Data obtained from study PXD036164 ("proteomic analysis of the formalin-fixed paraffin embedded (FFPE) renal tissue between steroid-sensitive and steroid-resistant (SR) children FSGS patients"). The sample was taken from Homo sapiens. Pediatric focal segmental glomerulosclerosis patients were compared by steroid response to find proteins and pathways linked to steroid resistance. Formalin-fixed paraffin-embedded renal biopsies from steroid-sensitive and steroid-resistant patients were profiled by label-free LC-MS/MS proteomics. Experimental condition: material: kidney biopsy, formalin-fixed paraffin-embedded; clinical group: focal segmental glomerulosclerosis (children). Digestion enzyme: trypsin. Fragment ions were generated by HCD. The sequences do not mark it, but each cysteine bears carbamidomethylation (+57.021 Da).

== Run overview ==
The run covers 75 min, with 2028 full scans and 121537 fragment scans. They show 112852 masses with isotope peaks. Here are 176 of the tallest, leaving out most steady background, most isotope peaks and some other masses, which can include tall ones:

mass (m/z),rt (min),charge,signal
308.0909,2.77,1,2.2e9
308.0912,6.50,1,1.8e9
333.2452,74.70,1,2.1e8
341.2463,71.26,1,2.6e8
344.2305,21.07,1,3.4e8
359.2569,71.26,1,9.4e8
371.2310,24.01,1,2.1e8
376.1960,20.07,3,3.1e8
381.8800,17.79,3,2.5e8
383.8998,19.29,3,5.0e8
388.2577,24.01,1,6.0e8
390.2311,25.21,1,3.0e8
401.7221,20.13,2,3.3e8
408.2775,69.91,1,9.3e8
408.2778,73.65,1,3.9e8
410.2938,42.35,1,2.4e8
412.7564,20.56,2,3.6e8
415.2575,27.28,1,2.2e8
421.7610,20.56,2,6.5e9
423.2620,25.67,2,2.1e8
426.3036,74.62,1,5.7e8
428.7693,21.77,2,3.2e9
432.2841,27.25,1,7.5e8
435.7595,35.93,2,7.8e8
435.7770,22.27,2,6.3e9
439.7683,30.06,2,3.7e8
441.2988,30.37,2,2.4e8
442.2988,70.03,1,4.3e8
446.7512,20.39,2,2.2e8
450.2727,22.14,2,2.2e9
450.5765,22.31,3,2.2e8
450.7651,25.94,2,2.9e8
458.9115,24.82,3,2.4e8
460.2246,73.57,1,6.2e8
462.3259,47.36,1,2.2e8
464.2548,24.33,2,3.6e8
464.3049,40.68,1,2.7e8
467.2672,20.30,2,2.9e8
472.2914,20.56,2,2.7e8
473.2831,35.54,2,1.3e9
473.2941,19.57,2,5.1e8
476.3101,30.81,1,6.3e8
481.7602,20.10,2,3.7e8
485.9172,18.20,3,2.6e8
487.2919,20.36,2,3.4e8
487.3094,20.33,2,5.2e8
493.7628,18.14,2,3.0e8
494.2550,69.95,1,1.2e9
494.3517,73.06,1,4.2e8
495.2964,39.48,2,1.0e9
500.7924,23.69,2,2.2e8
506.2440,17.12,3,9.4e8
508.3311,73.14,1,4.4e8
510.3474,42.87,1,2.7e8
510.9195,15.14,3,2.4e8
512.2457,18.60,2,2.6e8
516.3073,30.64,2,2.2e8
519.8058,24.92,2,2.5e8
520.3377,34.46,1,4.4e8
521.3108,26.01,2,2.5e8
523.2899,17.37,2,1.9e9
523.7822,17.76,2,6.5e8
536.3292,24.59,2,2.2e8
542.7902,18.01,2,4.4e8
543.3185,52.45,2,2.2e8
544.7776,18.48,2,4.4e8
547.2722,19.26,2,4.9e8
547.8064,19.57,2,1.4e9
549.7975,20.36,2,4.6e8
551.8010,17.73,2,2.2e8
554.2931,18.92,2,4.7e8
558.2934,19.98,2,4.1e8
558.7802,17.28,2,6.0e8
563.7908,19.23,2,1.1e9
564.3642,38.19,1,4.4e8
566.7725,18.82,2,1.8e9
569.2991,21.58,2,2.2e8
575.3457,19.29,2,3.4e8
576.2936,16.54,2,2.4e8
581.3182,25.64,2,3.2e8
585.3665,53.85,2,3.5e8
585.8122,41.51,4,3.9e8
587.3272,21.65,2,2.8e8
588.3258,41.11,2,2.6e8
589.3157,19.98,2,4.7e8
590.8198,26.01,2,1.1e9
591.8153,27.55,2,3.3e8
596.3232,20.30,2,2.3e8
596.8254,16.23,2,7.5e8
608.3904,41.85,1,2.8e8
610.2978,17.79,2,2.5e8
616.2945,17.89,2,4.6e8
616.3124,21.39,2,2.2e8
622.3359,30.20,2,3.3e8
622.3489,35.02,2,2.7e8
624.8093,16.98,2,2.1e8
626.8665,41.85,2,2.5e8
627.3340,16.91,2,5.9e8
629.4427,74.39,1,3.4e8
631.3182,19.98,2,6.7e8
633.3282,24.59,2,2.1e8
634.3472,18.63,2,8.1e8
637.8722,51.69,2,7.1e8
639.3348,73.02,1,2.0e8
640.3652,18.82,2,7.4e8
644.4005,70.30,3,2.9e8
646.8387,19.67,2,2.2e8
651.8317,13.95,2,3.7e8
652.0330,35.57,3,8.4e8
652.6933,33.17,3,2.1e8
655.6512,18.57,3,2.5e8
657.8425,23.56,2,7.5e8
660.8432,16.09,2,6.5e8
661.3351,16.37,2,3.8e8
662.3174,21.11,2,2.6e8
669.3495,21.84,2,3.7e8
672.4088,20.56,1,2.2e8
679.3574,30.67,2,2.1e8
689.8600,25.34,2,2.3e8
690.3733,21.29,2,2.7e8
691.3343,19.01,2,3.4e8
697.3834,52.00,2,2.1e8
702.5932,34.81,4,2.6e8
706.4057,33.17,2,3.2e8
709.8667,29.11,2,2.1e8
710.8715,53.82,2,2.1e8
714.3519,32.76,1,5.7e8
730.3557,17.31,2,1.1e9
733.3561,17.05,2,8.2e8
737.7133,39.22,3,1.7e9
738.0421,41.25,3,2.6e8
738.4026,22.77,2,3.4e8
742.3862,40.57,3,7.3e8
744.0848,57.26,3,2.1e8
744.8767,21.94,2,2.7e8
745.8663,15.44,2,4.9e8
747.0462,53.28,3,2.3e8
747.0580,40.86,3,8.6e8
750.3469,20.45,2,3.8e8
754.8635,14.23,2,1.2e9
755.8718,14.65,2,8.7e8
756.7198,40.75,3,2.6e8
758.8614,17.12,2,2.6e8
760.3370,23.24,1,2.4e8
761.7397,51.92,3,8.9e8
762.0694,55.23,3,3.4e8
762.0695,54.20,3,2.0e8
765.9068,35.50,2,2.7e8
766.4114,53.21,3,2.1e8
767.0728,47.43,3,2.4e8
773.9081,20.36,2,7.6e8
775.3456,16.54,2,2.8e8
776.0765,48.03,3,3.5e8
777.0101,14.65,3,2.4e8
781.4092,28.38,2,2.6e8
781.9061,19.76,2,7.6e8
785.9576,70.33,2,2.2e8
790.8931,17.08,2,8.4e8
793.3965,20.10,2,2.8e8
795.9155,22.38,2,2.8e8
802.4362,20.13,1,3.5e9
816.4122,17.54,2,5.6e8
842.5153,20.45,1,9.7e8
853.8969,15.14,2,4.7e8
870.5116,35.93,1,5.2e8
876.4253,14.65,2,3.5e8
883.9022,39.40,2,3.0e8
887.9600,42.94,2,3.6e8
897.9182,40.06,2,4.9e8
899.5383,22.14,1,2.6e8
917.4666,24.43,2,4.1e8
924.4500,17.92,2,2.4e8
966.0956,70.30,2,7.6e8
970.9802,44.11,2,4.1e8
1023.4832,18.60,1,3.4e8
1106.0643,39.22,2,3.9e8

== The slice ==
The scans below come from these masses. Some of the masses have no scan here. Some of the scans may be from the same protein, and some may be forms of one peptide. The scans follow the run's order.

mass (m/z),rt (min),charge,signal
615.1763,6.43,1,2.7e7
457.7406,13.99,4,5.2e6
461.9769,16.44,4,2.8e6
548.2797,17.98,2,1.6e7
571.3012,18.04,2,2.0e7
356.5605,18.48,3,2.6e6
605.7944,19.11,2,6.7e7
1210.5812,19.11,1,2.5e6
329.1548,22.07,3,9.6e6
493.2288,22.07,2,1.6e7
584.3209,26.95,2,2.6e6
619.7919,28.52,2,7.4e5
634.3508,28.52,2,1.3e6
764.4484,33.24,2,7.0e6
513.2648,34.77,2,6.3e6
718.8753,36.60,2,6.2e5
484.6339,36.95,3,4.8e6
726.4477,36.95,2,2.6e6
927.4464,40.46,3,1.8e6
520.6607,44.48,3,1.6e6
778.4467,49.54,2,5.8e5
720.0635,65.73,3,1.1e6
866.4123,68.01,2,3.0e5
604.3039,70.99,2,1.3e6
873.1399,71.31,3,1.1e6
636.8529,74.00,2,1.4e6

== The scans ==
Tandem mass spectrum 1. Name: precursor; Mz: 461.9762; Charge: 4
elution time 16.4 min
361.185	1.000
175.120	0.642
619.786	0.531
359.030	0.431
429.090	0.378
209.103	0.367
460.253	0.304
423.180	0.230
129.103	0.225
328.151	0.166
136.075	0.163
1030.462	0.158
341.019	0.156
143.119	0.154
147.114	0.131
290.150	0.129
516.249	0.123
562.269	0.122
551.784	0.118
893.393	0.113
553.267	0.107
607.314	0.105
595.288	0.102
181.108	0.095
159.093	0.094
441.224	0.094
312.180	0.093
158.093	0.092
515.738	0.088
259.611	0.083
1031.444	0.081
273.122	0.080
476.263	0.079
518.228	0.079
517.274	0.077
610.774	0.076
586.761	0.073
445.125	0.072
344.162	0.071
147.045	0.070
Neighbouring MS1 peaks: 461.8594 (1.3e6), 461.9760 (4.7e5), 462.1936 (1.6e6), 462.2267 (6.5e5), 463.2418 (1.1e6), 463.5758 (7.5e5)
Interpreted peaks: 136.075 immonium Y, 158.093 y1-NH3, 175.120 y1, 181.108 a2, 209.103 b2, 259.611 b5(2+), 273.122 y2-NH3, 290.150 y2, 328.151 b3-H2O, 344.162 y3-NH3, 361.185 y3, 460.253 y4, 553.267 b10-H2O(2+), 562.269 b10(2+), 607.314 y5, 610.774 b11-H2O(2+), 619.786 b11(2+)
Putative peptide: HAHGDQYK[Methyl]ATDFVADR (fair)
Source protein: Isocitrate dehydrogenase [NADP], mitochondrial (IDH2, P48735), if the peptide is right

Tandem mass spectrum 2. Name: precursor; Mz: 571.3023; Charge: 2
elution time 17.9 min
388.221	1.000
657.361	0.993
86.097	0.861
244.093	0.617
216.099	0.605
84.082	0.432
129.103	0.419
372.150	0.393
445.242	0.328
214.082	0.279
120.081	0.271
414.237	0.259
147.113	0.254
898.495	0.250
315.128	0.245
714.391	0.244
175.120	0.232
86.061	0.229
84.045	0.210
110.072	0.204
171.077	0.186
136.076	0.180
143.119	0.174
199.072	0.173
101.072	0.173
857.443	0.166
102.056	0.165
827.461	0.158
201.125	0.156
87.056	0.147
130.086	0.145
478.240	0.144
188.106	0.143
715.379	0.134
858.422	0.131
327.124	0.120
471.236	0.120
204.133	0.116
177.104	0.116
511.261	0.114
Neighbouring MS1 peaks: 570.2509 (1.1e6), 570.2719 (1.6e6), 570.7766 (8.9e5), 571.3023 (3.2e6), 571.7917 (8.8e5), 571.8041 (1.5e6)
Interpreted peaks: no assignments
Putative peptide: no reliable match

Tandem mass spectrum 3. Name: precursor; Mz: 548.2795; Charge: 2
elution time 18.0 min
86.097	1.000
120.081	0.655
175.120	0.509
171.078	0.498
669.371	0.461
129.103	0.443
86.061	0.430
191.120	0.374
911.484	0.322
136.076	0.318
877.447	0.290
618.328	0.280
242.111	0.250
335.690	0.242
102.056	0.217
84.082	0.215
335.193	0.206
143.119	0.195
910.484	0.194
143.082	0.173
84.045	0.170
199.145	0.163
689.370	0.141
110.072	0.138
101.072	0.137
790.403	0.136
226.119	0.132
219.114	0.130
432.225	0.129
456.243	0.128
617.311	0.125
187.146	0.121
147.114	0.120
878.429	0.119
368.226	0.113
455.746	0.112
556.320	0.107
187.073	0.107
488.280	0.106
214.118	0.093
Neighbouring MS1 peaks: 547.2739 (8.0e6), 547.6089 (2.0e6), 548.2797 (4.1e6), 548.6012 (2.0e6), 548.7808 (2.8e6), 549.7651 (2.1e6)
Interpreted peaks: 120.081 immonium F, 175.120 y1, 191.120 a2, 219.114 b2, 432.225 y4, 618.328 y6, 689.370 y7, 790.403 y8, 877.447 y9
Putative peptide: AFSTASVAADR (firm)
Source protein: Tubulointerstitial nephritis antigen (TINAG, Q9UJW2)

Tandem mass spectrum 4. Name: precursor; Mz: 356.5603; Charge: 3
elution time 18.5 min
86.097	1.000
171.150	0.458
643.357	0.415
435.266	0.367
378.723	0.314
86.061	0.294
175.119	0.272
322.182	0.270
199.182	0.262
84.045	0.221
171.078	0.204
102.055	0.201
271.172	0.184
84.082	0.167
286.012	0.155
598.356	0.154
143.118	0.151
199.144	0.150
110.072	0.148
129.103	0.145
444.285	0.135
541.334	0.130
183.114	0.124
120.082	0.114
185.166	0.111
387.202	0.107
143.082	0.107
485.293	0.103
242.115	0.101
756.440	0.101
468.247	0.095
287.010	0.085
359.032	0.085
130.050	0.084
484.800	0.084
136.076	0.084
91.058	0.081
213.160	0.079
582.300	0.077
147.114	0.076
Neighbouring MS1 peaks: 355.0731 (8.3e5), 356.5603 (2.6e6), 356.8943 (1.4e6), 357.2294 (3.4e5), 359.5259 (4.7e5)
Interpreted peaks: 86.097 immonium L/I, 171.150 a2, 175.119 y1, 185.166 internal VL-CO, 199.144 b2, 213.160 internal VL, 322.182 y6(2+), 378.723 y7(2+), 387.202 y3, 435.266 y8(2+), 484.800 y9(2+), 643.357 y6, 756.440 y7
Putative peptide: VVLIGGK[Methyl]PDR (good)
Source protein: Heterogeneous nuclear ribonucleoprotein K (HNRNPK, P61978)

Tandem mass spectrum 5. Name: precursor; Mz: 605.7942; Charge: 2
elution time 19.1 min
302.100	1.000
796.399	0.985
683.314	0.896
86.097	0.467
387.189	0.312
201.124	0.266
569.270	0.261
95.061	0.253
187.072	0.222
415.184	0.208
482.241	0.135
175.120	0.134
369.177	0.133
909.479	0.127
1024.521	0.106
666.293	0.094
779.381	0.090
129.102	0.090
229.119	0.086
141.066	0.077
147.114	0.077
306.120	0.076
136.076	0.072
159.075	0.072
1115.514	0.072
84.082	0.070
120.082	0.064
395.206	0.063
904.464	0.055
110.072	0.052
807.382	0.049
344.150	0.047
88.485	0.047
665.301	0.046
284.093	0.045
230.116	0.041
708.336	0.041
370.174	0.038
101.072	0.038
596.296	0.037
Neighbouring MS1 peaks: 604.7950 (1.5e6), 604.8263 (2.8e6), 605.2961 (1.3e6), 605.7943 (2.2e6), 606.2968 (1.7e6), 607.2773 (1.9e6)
Interpreted peaks: 86.097 immonium L/I, 136.076 immonium Y, 159.075 a2, 175.120 y1, 187.072 b2, 201.124 internal DI-CO, 229.119 internal DI, 302.100 b3, 344.150 internal DDI, 387.189 a4, 395.206 y3, 415.184 b4, 482.241 y4, 569.270 y5, 665.301 y6-H2O, 666.293 y6-NH3, 683.314 y6, 796.399 y7, 909.479 y8
Putative peptide: ADDIINSSGYR (firm)
Source protein: Acyl-coenzyme A synthetase ACSM2B, mitochondrial (ACSM2B, Q68CK6)

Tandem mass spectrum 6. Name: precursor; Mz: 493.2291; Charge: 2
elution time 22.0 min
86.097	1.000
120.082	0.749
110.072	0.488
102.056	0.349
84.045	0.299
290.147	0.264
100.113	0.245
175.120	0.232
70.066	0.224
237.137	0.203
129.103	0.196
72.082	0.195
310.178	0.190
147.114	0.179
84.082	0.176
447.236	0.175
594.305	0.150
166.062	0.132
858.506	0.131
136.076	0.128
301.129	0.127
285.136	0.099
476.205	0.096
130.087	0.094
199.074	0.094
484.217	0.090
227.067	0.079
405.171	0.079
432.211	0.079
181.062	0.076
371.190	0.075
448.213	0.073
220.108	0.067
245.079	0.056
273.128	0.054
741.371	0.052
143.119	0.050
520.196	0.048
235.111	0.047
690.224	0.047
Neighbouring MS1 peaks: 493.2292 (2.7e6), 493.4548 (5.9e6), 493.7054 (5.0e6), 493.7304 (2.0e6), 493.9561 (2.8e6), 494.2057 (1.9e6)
Interpreted peaks: 84.045 immonium E-H2O, 84.082 immonium K-NH3, 102.056 a1, 110.072 immonium H, 120.082 immonium F, 129.103 y1-H2O, 130.087 y1-NH3, 136.076 immonium Y, 147.114 y1, 227.067 b2-H2O, 245.079 b2, 310.178 y2, 371.190 y5(2+), 447.236 y3, 484.217 p-H2O(2+), 594.305 y4, 741.371 y5
Putative peptide: EDFFHYK (firm)
Source protein: Tubulointerstitial nephritis antigen (TINAG, Q9UJW2)

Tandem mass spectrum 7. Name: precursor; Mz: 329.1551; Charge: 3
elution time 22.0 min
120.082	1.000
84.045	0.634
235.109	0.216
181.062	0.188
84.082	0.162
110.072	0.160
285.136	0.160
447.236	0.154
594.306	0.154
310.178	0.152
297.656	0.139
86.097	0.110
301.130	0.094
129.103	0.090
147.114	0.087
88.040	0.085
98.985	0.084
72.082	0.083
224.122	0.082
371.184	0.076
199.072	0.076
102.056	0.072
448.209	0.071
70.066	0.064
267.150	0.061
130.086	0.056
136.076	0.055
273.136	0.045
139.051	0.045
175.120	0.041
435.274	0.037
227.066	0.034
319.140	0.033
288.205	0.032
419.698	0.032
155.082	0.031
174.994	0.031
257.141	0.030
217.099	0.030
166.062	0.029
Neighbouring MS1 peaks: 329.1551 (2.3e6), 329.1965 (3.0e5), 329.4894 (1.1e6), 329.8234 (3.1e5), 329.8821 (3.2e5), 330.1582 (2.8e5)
The same neutral mass as scan 6, at another charge and at about the same time. The peaks in common include scan 6's y1, y2, y3 and y4.
Interpreted peaks: 84.045 immonium E-H2O, 84.082 immonium K-NH3, 88.040 immonium D, 102.056 a1, 110.072 immonium H, 120.082 immonium F, 129.103 y1-H2O, 130.086 y1-NH3, 136.076 immonium Y, 147.114 y1, 224.122 y3(2+), 227.066 b2-H2O, 257.141 internal FH-CO, 273.136 internal HY-CO, 285.136 internal FH, 297.656 y4(2+), 301.130 internal HY, 310.178 y2, 419.698 y6-H2O(2+), 447.236 y3, 594.306 y4
Putative peptide: EDFFHYK (firm)
Source protein: Tubulointerstitial nephritis antigen (TINAG, Q9UJW2)

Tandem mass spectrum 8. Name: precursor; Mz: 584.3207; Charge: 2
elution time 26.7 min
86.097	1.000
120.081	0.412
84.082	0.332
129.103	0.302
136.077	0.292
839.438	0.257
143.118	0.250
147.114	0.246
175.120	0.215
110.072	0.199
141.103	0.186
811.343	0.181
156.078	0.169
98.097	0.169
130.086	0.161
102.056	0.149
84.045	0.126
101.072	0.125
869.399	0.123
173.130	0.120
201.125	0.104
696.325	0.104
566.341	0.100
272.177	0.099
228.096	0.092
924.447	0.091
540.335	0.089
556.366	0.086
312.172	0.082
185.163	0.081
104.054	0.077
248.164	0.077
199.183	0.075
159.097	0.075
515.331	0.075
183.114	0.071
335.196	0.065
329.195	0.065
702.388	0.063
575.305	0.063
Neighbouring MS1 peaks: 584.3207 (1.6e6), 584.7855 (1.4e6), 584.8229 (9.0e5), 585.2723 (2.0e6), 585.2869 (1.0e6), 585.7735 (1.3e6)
Interpreted peaks: 84.082 immonium K-NH3, 86.097 immonium L/I, 104.054 immonium M, 129.103 y1-H2O, 130.086 y1-NH3, 136.077 immonium Y, 147.114 y1, 248.164 y2, 312.172 b2-NH3, 329.195 b2, 335.196 y3, 575.305 p-H2O(2+), 702.388 b5, 839.438 y7
Putative peptide: K[Methyl]WPLYMSTK (good)
Source protein: Isocitrate dehydrogenase [NADP], mitochondrial (IDH2, P48735)

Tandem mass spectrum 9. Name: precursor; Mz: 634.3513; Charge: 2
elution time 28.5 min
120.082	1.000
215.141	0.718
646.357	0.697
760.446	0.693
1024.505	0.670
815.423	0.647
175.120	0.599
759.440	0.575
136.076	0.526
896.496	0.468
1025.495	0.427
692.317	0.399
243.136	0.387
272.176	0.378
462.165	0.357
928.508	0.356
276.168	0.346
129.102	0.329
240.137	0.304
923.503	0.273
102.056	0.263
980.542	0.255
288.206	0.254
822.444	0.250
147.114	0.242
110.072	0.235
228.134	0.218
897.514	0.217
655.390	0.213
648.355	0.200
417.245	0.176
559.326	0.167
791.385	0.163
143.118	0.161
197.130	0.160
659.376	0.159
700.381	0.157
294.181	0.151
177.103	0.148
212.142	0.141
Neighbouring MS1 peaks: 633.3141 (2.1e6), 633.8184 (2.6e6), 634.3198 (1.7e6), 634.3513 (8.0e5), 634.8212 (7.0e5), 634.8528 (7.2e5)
Interpreted peaks: 102.056 a1, 175.120 y1, 272.176 y2, 655.390 y5, 815.423 y6, 928.508 y7
Putative peptide: EPIICK[Formyl]NIPR (good)
Source protein: Isocitrate dehydrogenase [NADP], mitochondrial (IDH2, P48735)

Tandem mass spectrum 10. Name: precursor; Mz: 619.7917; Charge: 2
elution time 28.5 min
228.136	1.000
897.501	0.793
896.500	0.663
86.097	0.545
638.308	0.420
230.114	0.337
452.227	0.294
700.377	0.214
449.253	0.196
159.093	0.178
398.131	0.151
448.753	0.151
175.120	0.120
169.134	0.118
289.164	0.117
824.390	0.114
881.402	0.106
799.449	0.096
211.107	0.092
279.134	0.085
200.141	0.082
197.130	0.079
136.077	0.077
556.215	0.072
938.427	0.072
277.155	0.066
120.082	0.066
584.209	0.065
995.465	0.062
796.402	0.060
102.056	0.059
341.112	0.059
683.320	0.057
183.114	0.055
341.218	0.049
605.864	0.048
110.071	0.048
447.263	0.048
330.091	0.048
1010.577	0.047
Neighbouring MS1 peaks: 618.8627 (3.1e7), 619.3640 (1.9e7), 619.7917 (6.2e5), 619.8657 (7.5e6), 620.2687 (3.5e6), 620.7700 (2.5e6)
Interpreted peaks: 86.097 immonium L/I, 136.077 immonium Y, 175.120 y1, 330.091 b3, 683.320 y6, 796.402 y7
Putative peptide: [Formyl]-ADDIINSSGYR (speculative)
Source protein: Acyl-coenzyme A synthetase ACSM2B, mitochondrial (ACSM2B, Q68CK6), if the peptide is right

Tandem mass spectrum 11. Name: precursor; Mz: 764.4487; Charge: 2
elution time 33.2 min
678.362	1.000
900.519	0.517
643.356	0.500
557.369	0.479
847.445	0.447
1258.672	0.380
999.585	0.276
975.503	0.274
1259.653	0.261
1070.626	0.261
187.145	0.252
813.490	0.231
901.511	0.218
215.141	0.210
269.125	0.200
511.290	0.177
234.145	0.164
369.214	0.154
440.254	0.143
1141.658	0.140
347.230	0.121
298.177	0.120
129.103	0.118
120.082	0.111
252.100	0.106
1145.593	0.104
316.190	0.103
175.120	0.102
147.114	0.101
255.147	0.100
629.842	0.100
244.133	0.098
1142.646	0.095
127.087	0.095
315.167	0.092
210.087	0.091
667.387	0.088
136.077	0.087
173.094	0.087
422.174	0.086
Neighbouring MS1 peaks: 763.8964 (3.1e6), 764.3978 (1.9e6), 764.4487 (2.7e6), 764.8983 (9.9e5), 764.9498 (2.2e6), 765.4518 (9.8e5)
Interpreted peaks: 129.103 y1-H2O, 147.114 y1, 173.094 internal TA, 187.145 a2, 215.141 b2, 234.145 y2, 298.177 b3-H2O, 315.167 internal TAAA, 316.190 b3, 347.230 y3, 369.214 b4-H2O, 440.254 b5-H2O, 511.290 b6-H2O, 557.369 y5, 813.490 y8, 900.519 y9, 999.585 y10, 1070.626 y11, 1141.658 y12
Putative peptide: TLTAAAVSGAQPILSK (firm)
Source protein: Perilipin-3 (PLIN3, O60664)

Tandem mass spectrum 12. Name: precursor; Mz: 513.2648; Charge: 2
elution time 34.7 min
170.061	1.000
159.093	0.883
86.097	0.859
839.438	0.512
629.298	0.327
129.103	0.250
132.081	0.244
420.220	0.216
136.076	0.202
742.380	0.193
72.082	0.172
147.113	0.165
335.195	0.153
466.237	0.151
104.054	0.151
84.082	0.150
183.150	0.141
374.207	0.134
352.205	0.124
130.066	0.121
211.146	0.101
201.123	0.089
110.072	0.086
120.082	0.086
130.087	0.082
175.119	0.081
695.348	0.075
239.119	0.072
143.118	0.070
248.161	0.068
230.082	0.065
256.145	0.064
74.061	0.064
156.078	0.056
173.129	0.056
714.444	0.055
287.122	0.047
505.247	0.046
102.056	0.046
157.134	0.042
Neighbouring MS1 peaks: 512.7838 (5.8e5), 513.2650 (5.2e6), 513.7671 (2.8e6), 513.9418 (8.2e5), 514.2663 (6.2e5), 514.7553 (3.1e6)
Against scan 8, this peptide measures about 142.11 Da lighter. The peaks in common include that scan's y1, y2, y3 and y7.
Interpreted peaks: 74.061 immonium T, 84.082 immonium K-NH3, 86.097 immonium L/I, 104.054 immonium M, 129.103 y1-H2O, 130.087 y1-NH3, 136.076 immonium Y, 147.113 y1, 159.093 immonium W, 183.150 internal PL-CO, 211.146 internal PL, 248.161 y2, 256.145 a2, 335.195 y3, 374.207 internal PLY, 420.220 y7(2+), 466.237 y4, 505.247 internal PLYM, 629.298 y5, 742.380 y6, 839.438 y7
Putative peptide: WPLYMSTK (firm)
Source protein: Isocitrate dehydrogenase [NADP], mitochondrial (IDH2, P48735)

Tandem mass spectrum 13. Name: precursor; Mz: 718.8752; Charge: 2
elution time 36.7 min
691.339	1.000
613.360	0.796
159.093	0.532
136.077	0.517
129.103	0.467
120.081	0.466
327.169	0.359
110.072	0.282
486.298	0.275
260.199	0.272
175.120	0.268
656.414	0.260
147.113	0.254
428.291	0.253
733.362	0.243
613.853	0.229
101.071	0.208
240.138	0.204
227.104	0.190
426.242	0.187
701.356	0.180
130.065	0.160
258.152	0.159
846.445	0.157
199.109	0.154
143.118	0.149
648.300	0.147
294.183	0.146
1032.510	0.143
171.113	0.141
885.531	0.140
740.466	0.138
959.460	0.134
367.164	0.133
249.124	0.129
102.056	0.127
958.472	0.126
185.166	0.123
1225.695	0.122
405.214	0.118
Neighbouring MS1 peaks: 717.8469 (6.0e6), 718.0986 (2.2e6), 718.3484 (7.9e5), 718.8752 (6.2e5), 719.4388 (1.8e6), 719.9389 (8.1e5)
Interpreted peaks: 102.056 a1, 120.081 immonium F, 129.103 y1-H2O, 147.113 y1, 159.093 immonium W, 240.138 b2-H2O, 405.214 b3, 733.362 y7, 846.445 b7, 1032.510 y9
Putative peptide: EKFWIAANSWGK (good)
Source protein: Tubulointerstitial nephritis antigen (TINAG, Q9UJW2)

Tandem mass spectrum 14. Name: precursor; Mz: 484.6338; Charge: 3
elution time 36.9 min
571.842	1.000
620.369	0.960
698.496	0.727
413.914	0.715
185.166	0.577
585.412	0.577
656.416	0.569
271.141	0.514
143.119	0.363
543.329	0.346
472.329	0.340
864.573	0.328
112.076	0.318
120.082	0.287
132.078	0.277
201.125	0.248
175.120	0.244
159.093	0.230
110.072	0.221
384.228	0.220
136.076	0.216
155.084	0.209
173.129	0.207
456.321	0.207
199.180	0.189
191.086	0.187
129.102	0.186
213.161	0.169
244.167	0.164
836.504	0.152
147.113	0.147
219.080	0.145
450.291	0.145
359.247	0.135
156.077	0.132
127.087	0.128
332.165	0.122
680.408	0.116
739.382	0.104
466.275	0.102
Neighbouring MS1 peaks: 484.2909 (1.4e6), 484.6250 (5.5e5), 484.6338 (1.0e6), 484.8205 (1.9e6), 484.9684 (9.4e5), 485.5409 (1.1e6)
Interpreted peaks: 159.093 immonium W, 175.120 y1, 185.166 a2, 213.161 b2, 413.914 y11(3+), 450.291 y8(2+), 543.329 y9(2+), 571.842 y10(2+), 620.369 y11(2+), 656.416 y6
Putative peptide: LVPGWTK[Methyl]PITIGR (good)
Source protein: Isocitrate dehydrogenase [NADP], mitochondrial (IDH2, P48735)

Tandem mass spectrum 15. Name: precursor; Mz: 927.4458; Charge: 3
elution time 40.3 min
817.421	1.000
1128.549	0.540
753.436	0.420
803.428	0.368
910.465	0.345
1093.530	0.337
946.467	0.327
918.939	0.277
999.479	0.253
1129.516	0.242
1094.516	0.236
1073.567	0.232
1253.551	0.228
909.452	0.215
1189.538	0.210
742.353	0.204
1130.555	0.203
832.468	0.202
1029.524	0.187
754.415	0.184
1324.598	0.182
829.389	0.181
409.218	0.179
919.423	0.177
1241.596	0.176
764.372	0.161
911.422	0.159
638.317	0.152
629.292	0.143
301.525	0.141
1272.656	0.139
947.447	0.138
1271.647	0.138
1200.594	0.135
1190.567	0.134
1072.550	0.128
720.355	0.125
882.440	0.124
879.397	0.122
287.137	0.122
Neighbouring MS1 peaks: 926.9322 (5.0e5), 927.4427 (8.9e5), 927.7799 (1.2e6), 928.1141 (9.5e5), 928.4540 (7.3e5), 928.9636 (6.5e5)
Interpreted peaks: no assignments
Putative peptide: no reliable match

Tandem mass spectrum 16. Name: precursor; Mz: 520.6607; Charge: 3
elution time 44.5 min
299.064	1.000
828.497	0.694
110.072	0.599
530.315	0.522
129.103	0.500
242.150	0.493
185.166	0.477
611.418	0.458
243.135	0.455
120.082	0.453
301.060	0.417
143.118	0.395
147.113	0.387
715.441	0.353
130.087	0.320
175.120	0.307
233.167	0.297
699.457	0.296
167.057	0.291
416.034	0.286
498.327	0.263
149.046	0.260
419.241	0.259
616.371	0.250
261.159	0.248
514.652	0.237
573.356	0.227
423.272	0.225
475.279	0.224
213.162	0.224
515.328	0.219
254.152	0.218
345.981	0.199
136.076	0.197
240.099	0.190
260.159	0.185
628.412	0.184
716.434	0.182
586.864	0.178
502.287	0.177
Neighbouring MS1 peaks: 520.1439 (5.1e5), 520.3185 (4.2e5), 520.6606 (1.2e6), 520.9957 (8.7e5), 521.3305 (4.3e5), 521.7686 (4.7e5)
Interpreted peaks: 110.072 immonium H, 129.103 y1-H2O, 130.087 y1-NH3, 147.113 y1, 254.152 b2-H2O, 423.272 b7(2+), 475.279 y8(2+), 498.327 b4, 514.652 p-H2O(3+), 530.315 b9(2+), 586.864 b10(2+), 611.418 b5, 616.371 y5, 715.441 y6, 828.497 b7-NH3
Putative peptide: EK[Methyl]LILPHVDIQLK (fair); alternatively E[Methyl]KLILPHVDIQLK (speculative)
Source protein: Isocitrate dehydrogenase [NADP], mitochondrial (IDH2, P48735)

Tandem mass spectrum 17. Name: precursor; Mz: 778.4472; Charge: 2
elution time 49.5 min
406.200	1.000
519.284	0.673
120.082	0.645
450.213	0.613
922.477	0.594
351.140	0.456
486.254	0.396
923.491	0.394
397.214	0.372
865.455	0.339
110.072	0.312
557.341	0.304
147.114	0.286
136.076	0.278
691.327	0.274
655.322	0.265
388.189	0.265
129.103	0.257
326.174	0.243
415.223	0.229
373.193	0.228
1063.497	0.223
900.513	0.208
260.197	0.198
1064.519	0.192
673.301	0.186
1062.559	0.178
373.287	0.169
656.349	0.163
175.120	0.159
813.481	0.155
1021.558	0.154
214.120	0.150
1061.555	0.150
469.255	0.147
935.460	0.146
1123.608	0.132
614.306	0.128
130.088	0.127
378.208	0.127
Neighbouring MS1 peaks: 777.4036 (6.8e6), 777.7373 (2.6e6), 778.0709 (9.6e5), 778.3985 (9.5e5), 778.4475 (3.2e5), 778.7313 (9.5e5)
Interpreted peaks: 129.103 y1-H2O, 130.088 y1-NH3, 147.114 y1, 326.174 b3-H2O, 397.214 b4-H2O, 415.223 b4, 486.254 b5, 656.349 b7, 813.481 y8, 900.513 y9
Putative peptide: [Formyl]-TLTAAAVSGAQPILSK (tentative)
Source protein: Perilipin-3 (PLIN3, O60664), if the peptide is right

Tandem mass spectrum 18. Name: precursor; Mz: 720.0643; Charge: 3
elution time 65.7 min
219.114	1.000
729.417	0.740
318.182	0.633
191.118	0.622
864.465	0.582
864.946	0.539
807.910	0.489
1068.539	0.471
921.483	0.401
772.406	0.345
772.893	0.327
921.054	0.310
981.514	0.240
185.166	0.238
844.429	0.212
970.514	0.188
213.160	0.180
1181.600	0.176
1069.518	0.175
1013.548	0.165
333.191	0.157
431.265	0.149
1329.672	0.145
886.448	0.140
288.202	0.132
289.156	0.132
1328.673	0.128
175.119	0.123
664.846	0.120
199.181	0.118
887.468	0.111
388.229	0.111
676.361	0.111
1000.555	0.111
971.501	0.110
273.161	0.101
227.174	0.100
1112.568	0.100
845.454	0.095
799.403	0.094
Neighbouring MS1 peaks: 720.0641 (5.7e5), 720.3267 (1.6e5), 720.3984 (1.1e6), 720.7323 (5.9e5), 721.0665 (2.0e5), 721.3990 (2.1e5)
Interpreted peaks: 185.166 internal VI-CO, 191.118 a2, 199.181 internal IL-CO, 213.160 internal VI, 219.114 b2, 227.174 internal IL, 318.182 b3, 431.265 b4, 664.846 y11(2+), 729.417 y6, 772.406 y13(2+), 799.403 y14-NH3(2+), 807.910 y14(2+), 844.429 y7, 864.465 y15(2+), 970.514 y17(2+), 981.514 y8, 1068.539 y9, 1181.600 y10, 1328.673 y11, 1329.672 y11+i
Putative peptide: AFVILASQFLSHDPE[Methyl]QLTK (fair); alternatively AFVILASQFLSHDPEQLTK[Methyl] (speculative)
Source protein: Acyl-coenzyme A synthetase ACSM2B, mitochondrial (ACSM2B, Q68CK6)

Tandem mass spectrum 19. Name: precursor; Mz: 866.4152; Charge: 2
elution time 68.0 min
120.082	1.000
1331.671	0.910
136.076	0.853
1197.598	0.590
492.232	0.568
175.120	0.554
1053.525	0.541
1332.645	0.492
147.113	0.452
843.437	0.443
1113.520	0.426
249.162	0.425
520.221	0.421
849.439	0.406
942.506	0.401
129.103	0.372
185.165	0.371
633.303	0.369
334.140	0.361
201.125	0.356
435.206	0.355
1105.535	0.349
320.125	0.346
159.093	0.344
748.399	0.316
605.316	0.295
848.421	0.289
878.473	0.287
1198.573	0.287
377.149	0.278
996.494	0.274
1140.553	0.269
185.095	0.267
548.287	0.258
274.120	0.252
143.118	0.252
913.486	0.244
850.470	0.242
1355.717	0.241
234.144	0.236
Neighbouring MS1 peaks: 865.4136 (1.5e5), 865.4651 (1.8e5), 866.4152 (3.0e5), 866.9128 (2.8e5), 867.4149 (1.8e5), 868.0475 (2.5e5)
Interpreted peaks: 120.082 immonium F, 175.120 y1, 320.125 b3, 377.149 b4, 435.206 y3, 548.287 y4, 748.399 y6, 849.439 y7, 1053.525 y9, 1140.553 y10, 1197.598 y11
Putative peptide: [Formyl]-SFGGGTGSGFTSLLMER (good)
Source protein: Tubulin alpha-1B chain (TUBA1B, P68363) (or a close relative)

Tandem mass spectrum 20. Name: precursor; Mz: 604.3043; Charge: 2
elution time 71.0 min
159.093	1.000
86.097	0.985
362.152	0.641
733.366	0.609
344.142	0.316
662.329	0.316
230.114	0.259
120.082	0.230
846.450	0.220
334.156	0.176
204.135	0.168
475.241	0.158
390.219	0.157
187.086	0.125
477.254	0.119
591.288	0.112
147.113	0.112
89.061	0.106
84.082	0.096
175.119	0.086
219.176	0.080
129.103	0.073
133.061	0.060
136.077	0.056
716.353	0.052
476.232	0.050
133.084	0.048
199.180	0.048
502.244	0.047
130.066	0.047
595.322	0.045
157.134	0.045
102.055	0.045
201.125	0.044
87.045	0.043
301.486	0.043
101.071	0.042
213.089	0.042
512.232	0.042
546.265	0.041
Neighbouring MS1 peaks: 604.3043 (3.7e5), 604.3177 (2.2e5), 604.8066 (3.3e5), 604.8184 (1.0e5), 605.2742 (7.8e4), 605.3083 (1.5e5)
Interpreted peaks: 84.082 immonium K-NH3, 86.097 immonium L/I, 120.082 immonium F, 129.103 y1-H2O, 147.113 y1, 159.093 immonium W, 204.135 y2, 334.156 a2, 344.142 b2-H2O, 362.152 b2, 390.219 y3, 475.241 b3, 477.254 y4, 546.265 b4, 591.288 y5, 662.329 y6, 733.366 y7, 846.450 y8
Putative peptide: [Formyl]-FWIAANSWGK (good)
Source protein: Tubulointerstitial nephritis antigen (TINAG, Q9UJW2)

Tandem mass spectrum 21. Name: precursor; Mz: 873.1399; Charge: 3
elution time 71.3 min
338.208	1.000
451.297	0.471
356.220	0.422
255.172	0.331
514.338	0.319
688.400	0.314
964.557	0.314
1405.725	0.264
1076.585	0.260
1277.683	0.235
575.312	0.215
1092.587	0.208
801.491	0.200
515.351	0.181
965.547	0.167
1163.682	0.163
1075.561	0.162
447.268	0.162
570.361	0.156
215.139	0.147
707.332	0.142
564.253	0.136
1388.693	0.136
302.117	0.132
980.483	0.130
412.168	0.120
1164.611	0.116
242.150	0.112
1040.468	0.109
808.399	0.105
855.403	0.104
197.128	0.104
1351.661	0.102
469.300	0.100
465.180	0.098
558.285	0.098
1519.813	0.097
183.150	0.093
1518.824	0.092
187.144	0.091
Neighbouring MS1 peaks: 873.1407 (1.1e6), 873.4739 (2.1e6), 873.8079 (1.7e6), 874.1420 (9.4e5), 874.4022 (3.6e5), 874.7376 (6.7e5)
Interpreted peaks: 187.144 internal IT-CO, 197.128 internal IT-H2O, 215.139 internal IT, 242.150 internal QI, 255.172 b2, 338.208 b3-H2O, 356.220 b3, 451.297 b4-H2O, 469.300 b4, 558.285 y5-NH3, 575.312 y5, 688.400 y6, 801.491 y7, 964.557 y8, 1075.561 y9-NH3, 1092.587 y9, 1277.683 y11, 1388.693 y12-NH3, 1405.725 y12, 1518.824 y13
Putative peptide: [Formyl]-IITITGTQDQIQNAQYLLQNSVK (good)
Source protein: Heterogeneous nuclear ribonucleoprotein K (HNRNPK, P61978)

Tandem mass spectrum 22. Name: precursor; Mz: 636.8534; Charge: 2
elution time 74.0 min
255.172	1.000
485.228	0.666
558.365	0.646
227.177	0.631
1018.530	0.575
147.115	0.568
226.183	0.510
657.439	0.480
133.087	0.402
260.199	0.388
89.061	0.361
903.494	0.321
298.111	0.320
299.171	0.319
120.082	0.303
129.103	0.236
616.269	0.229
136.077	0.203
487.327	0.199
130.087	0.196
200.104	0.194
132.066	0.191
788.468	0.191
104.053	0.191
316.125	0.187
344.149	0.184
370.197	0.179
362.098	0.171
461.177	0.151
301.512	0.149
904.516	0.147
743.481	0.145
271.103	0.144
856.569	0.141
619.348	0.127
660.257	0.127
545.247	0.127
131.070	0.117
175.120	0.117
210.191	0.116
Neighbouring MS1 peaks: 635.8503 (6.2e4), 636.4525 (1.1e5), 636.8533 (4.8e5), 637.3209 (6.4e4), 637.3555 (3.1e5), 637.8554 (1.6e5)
Interpreted peaks: 104.053 immonium M, 129.103 y1-H2O, 130.087 y1-NH3, 147.115 y1, 200.104 internal AQ, 227.177 a2, 255.172 b2, 260.199 y2, 299.171 internal VAQ, 344.149 internal IDD, 370.197 b3, 461.177 internal DDMV, 485.228 b4, 487.327 y4, 558.365 y5, 616.269 b5, 657.439 y6, 788.468 y7, 903.494 y8, 1018.530 y9
Putative peptide: [Formyl]-LIDDMVAQVLK (good)
Source protein: Isocitrate dehydrogenase [NADP], mitochondrial (IDH2, P48735)

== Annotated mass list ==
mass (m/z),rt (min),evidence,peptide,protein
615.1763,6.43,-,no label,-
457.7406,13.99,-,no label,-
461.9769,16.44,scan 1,HAHGDQYK[Methyl]ATDFVADR (uncertain),"IDH2, if the peptide is right"
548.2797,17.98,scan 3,AFSTASVAADR,TINAG
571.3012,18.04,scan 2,no label,-
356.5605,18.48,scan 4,VVLIGGK[Methyl]PDR,HNRNPK
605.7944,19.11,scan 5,ADDIINSSGYR,ACSM2B
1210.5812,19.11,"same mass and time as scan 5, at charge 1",ADDIINSSGYR,ACSM2B
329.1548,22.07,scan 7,EDFFHYK,TINAG
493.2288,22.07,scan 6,EDFFHYK,TINAG
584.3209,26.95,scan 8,K[Methyl]WPLYMSTK,IDH2
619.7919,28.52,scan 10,[Formyl]-ADDIINSSGYR (only a guess),"ACSM2B, if the peptide is right"
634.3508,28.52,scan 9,EPIICK[Formyl]NIPR,IDH2
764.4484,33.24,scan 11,TLTAAAVSGAQPILSK,PLIN3
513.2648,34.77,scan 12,WPLYMSTK,IDH2
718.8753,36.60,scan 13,EKFWIAANSWGK,TINAG
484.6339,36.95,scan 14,LVPGWTK[Methyl]PITIGR,IDH2
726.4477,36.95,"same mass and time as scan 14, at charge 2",LVPGWTK[Methyl]PITIGR,IDH2
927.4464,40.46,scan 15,no label,-
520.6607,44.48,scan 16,EK[Methyl]LILPHVDIQLK (site uncertain),IDH2
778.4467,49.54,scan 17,[Formyl]-TLTAAAVSGAQPILSK (only a guess),"PLIN3, if the peptide is right"
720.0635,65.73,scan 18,AFVILASQFLSHDPE[Methyl]QLTK (site uncertain),ACSM2B
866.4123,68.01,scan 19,[Formyl]-SFGGGTGSGFTSLLMER,TUBA1B (or a close relative)
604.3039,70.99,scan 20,[Formyl]-FWIAANSWGK,TINAG
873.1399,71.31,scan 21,[Formyl]-IITITGTQDQIQNAQYLLQNSVK,HNRNPK
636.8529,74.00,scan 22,[Formyl]-LIDDMVAQVLK,IDH2

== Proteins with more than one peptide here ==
- Scans 3, 6, 7, 13 and 20: 4 peptides of Tubulointerstitial nephritis antigen (TINAG, Q9UJW2). These scans cover residues 245-255, 382-388 and 429-440 of its 476 residues.
- Scans 4 and 21: 2 peptides of Heterogeneous nuclear ribonucleoprotein K (HNRNPK, P61978). These scans cover residues 192-201 and 434-456 of its 463 residues.
- Scans 5 and 18: 2 peptides of Acyl-coenzyme A synthetase ACSM2B, mitochondrial (ACSM2B, Q68CK6). These scans cover residues 462-472 and 507-525 of its 577 residues. Scan 10 may belong here too.
- Scans 8, 9, 12, 14, 16 and 22: 6 peptides of Isocitrate dehydrogenase [NADP], mitochondrial (IDH2, P48735). These scans cover residues 68-80, 150-172, 243-251 and 289-299 of its 452 residues. Scan 1 may belong here too.